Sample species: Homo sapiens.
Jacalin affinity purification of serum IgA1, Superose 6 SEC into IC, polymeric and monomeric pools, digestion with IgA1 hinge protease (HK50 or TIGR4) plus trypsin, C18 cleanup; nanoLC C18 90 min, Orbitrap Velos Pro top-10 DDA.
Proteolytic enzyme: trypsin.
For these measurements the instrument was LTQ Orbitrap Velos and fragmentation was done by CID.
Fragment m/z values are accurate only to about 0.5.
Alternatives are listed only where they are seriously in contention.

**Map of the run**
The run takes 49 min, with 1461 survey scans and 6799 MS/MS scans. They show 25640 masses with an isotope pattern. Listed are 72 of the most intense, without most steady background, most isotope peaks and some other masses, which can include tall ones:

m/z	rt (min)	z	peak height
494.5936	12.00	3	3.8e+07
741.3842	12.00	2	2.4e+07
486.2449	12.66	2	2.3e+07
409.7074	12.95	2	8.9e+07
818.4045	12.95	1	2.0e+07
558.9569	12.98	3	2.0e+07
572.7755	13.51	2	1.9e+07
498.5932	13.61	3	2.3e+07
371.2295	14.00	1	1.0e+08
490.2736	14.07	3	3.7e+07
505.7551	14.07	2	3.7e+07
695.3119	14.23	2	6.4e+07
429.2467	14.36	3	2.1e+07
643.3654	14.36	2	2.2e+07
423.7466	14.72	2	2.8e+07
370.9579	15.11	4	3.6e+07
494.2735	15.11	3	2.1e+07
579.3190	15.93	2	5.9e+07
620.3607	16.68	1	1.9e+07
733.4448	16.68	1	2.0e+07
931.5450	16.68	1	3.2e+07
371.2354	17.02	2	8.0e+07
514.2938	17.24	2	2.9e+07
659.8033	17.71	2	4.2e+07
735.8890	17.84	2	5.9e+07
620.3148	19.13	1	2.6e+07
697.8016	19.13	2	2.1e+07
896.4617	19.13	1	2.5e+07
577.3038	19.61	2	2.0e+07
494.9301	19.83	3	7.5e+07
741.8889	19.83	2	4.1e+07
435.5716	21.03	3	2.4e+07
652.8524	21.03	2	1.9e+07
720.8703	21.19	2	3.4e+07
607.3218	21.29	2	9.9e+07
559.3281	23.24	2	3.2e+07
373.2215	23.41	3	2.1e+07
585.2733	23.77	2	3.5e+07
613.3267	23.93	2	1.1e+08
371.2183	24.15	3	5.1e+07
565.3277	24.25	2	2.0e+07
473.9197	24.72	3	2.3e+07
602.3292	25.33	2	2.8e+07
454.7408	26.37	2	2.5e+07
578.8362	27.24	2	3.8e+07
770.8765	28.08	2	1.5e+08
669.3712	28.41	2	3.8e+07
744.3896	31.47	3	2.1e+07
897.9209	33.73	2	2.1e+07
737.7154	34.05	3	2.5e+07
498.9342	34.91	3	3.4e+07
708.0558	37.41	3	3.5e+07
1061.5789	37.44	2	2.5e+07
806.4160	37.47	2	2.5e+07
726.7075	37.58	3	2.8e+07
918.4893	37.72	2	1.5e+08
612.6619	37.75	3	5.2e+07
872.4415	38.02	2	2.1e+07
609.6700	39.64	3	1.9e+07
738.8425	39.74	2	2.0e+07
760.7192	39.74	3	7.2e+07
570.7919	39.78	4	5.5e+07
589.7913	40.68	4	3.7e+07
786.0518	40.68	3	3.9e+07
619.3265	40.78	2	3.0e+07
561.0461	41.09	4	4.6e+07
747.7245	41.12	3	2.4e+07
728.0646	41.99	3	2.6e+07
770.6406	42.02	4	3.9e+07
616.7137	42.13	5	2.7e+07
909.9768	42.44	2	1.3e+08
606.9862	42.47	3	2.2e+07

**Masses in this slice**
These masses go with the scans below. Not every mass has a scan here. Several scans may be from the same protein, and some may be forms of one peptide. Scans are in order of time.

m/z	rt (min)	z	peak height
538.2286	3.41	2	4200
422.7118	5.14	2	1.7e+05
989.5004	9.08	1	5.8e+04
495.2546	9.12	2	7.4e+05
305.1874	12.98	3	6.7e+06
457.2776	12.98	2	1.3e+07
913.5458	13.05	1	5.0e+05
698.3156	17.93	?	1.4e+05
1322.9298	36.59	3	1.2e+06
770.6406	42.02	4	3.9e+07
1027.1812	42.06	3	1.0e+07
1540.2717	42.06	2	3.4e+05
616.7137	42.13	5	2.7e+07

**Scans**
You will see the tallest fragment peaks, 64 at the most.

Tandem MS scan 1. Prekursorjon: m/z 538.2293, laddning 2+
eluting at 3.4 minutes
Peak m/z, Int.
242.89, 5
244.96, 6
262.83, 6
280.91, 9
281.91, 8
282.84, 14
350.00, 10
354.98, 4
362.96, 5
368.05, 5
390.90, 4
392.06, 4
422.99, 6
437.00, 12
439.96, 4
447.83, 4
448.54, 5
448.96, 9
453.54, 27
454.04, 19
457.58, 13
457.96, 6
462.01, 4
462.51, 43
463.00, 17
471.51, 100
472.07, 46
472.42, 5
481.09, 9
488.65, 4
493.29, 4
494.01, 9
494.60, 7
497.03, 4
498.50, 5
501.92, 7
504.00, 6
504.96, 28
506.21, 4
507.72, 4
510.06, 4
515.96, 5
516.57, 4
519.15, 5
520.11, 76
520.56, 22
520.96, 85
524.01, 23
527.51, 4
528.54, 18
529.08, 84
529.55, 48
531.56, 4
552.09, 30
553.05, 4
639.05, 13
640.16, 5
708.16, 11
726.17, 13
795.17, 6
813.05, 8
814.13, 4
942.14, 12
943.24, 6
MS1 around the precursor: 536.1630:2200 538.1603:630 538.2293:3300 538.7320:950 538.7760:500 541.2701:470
Assigned peaks:
262.83  y2+
437.00  y4+
524.01  y5+
708.16  y7+
422.99  y8++
368.05  b3+
481.09  b4+
552.09  b5+
639.05  b6+
726.17  b7+
942.14  b9+
471.51  b9++
244.96  y2-H2O+
463.00  b4-H2O+
795.17  b8-H2O+
350.00  y3+ or b3-H2O+
529.08  p-H2O++
553.05  b5+ iso1
640.16  b6+ iso1
943.24  b9+ iso1
Call: TEHLASSSED 99%

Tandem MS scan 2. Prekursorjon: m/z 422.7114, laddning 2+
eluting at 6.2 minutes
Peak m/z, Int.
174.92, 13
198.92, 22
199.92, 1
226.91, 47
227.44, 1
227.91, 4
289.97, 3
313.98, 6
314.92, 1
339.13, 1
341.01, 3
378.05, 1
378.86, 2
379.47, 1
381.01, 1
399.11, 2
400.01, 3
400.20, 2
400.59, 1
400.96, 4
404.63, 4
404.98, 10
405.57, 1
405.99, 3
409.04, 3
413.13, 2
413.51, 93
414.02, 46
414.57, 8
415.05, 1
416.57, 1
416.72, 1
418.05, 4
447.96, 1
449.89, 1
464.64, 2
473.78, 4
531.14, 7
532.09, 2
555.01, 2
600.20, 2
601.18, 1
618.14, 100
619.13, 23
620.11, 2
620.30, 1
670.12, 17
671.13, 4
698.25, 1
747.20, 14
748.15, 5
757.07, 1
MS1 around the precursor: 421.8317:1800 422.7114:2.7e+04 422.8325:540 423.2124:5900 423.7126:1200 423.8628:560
Assigned peaks:
174.92  y1+
289.97  y2+
418.05  y3+
531.14  y4+
618.14  y5+
747.20  y6+
226.91  b2+
313.98  b3+
555.01  b5+
670.12  b6+
400.01  y3-H2O+
400.96  y3-NH3+
409.04  b4-H2O+
198.92  a2+
399.11  a4+
413.51  p-H2O++
532.09  y4+ iso1
619.13  y5+ iso1
671.13  b6+ iso1
748.15  y6+ iso1
Call: PESLQDR 99%

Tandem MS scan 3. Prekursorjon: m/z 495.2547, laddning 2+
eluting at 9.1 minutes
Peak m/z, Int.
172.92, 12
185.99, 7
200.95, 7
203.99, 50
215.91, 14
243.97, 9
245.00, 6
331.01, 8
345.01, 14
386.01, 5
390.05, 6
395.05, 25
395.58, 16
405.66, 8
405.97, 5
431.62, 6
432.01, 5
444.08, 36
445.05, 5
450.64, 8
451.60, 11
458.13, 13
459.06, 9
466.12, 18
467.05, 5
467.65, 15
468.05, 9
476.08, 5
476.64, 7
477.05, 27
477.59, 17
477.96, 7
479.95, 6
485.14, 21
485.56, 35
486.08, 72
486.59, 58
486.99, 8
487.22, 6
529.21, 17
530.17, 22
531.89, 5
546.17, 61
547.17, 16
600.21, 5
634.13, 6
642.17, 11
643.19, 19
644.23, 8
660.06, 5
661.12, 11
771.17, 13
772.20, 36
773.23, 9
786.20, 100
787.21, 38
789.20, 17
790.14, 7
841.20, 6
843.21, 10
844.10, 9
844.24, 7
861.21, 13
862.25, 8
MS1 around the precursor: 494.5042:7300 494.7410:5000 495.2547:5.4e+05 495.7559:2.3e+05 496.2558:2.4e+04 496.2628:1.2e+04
Assigned peaks:
203.99  y2+
390.05  y4+
546.17  y5+
661.12  y6+
331.01  y6++
789.20  y7+
395.05  y7++
451.60  y8++
200.95  b2+
444.08  b4+
600.21  b5+
786.20  b7+
843.21  b8+
185.99  y2-H2O+
643.19  y6-H2O+
772.20  y7-NH3+
172.92  a2+
486.08  p-H2O++
445.05  b4+ iso1
547.17  y5+ iso1
773.23  y7-NH3+ iso1
787.21  b7+ iso1
790.14  y7+ iso1
Call: SLQDRGEGK 99%

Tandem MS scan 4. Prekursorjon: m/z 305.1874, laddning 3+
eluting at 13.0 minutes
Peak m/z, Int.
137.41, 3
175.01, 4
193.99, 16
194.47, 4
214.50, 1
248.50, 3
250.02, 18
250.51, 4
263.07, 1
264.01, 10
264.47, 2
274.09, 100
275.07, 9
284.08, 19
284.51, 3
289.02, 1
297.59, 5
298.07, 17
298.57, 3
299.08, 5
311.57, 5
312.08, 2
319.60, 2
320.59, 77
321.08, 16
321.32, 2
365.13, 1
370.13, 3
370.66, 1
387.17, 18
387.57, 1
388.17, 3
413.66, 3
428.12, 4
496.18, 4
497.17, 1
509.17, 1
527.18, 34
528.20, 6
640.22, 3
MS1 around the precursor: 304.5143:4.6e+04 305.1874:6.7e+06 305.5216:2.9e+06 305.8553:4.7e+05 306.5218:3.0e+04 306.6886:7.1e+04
Assigned peaks:
175.01  y1+
274.09  y2+
387.17  y3+
193.99  y3++
413.66  y7++
428.12  b4+
527.18  b5+
264.01  b5++
640.22  b6+
320.59  b6++
311.57  b6-H2O++
528.20  b5+ iso1
Call: SPKDVLVR 99%

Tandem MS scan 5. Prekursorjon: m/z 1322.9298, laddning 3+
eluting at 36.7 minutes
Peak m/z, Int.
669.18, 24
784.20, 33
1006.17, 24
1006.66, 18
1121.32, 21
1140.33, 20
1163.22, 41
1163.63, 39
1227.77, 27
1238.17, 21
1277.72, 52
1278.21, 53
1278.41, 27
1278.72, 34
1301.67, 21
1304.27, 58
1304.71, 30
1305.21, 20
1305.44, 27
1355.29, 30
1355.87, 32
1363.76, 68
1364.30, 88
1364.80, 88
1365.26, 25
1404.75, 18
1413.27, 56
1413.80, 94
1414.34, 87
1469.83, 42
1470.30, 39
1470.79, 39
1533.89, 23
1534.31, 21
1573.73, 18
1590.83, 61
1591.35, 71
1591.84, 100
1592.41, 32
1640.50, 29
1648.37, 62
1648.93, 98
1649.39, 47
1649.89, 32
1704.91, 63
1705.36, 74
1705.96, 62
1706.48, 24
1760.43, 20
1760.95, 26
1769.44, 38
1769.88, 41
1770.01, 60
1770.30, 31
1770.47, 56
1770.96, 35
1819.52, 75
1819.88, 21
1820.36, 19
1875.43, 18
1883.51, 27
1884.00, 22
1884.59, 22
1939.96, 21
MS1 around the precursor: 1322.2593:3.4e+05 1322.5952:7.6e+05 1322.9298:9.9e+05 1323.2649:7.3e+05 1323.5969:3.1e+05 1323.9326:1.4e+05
Assigned peaks:
1163.22  y9+
1121.32  y19++
669.18  b6+
784.20  b7+
Call: PTEVELDNQIVTATQSNICDEDSATETCYTYDRNK 90%

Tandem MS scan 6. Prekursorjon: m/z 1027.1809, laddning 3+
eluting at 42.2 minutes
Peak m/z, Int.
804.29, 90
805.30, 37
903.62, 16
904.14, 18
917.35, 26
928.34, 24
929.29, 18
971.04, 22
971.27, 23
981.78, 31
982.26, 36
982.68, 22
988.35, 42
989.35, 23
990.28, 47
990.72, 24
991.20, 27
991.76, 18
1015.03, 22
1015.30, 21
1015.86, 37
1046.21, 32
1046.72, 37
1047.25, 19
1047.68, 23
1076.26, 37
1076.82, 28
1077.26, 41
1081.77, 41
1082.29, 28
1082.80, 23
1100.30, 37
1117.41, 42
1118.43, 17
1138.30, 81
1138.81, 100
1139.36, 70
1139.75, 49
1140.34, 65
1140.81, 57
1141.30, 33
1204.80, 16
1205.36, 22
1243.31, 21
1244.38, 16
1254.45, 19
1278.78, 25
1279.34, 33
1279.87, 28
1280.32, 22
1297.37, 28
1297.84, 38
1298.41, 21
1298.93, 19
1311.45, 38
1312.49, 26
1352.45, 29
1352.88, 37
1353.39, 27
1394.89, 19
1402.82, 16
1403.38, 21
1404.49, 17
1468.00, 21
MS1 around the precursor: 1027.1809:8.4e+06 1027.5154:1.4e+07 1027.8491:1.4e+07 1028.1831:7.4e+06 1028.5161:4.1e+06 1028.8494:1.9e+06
Assigned peaks:
804.29  y7+
917.35  y8+
988.35  y9+
1117.41  y10+
1254.45  y11+
1311.45  y12+
990.28  y18++
1076.26  y20++
1140.81  y21++
1297.84  y23++
928.34  b8+
1100.30  b10+
982.26  b18++
1046.72  b19++
1081.77  b20++
1138.81  b21++
1243.31  b23++
1279.34  b24++
1352.88  b25++
805.30  y7+ iso1
929.29  b8+ iso1
989.35  y9+ iso1
1118.43  y10+ iso1
1312.49  y12+ iso1
Call: VAAEDWKKGDTFSCMVGHEALPLAFTQK 99%

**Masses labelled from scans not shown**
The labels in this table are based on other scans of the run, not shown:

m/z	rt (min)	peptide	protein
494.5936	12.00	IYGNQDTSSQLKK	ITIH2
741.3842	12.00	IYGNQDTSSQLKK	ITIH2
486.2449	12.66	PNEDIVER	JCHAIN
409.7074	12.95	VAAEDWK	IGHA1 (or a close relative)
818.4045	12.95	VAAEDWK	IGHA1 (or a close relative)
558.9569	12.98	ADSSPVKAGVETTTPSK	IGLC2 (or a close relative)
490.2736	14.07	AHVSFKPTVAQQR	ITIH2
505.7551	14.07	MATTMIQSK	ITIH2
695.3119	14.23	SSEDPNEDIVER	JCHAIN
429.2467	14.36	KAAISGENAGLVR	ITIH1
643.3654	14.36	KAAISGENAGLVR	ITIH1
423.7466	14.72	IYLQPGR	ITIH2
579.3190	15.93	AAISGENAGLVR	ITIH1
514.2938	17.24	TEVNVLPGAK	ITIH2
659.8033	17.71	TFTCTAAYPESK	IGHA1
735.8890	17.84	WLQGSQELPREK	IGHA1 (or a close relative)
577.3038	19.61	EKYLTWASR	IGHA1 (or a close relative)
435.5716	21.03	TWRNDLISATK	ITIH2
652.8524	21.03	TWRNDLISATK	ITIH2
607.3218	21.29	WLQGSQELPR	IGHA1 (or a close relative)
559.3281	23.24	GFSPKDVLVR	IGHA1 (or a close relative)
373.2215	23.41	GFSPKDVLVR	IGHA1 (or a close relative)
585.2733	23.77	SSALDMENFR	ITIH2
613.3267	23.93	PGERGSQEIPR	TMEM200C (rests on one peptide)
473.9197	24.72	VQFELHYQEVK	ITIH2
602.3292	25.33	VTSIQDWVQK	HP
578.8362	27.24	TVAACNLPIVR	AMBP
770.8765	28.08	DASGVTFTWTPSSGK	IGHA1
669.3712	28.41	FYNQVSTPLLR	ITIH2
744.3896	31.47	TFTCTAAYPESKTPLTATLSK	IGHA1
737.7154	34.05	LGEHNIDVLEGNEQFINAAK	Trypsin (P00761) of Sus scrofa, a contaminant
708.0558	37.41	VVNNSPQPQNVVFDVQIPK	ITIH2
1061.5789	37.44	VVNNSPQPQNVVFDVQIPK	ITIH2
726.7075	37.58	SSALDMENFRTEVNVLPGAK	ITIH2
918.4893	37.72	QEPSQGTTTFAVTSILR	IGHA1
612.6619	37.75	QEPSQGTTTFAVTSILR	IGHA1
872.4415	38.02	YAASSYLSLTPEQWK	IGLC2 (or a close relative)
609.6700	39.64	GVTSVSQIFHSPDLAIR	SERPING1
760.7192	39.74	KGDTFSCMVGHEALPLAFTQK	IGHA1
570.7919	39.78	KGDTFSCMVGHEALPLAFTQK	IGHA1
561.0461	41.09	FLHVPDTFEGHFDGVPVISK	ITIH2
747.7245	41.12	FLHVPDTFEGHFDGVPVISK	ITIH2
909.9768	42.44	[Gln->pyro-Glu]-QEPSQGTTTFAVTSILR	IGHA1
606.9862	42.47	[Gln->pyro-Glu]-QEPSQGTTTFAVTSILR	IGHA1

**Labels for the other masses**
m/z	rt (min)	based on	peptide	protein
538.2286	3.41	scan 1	TEHLASSSED	KNG1
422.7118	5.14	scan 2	PESLQDR	SERPING1
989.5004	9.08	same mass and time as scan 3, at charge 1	SLQDRGEGK	SERPING1
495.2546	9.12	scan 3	SLQDRGEGK	SERPING1
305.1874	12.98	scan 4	SPKDVLVR	IGHA1 (or a close relative)
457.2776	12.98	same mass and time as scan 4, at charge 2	SPKDVLVR	IGHA1 (or a close relative)
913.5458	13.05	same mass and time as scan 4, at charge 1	SPKDVLVR	IGHA1 (or a close relative)
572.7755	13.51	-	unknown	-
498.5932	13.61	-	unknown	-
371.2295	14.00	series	likely an ethoxylated polymer, in a series with steps of C2H4O	-
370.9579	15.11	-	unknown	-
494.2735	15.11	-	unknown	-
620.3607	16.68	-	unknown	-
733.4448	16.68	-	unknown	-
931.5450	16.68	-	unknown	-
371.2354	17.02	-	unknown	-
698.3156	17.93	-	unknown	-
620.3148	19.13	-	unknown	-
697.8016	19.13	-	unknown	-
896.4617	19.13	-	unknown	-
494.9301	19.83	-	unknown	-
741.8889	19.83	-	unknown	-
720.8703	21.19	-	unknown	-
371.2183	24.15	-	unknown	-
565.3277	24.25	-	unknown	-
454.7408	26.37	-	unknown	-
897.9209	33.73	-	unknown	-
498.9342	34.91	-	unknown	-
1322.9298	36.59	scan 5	PTEVELDNQIVTATQSNICDEDSATETCYTYDRNK	JCHAIN
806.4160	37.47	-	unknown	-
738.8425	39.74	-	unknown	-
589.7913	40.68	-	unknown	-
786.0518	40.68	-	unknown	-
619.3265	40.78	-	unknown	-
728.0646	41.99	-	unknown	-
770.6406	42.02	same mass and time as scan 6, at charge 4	VAAEDWKKGDTFSCMVGHEALPLAFTQK	IGHA1
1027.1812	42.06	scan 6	VAAEDWKKGDTFSCMVGHEALPLAFTQK	IGHA1
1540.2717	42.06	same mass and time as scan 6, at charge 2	VAAEDWKKGDTFSCMVGHEALPLAFTQK	IGHA1
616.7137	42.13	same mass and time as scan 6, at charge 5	VAAEDWKKGDTFSCMVGHEALPLAFTQK	IGHA1

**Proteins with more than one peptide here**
- Scans 2 and 3: 2 peptides of Plasma protease C1 inhibitor (SERPING1, P05155). These scans cover residues 34-44 of its 500 residues.
- Scans 4 and 6: 2 peptides of Immunoglobulin heavy constant alpha 1 (IGHA1, P01876). These scans cover residues 256-263 and 300-327 of its 398 residues. 1 of the peptides could also come from a close relative.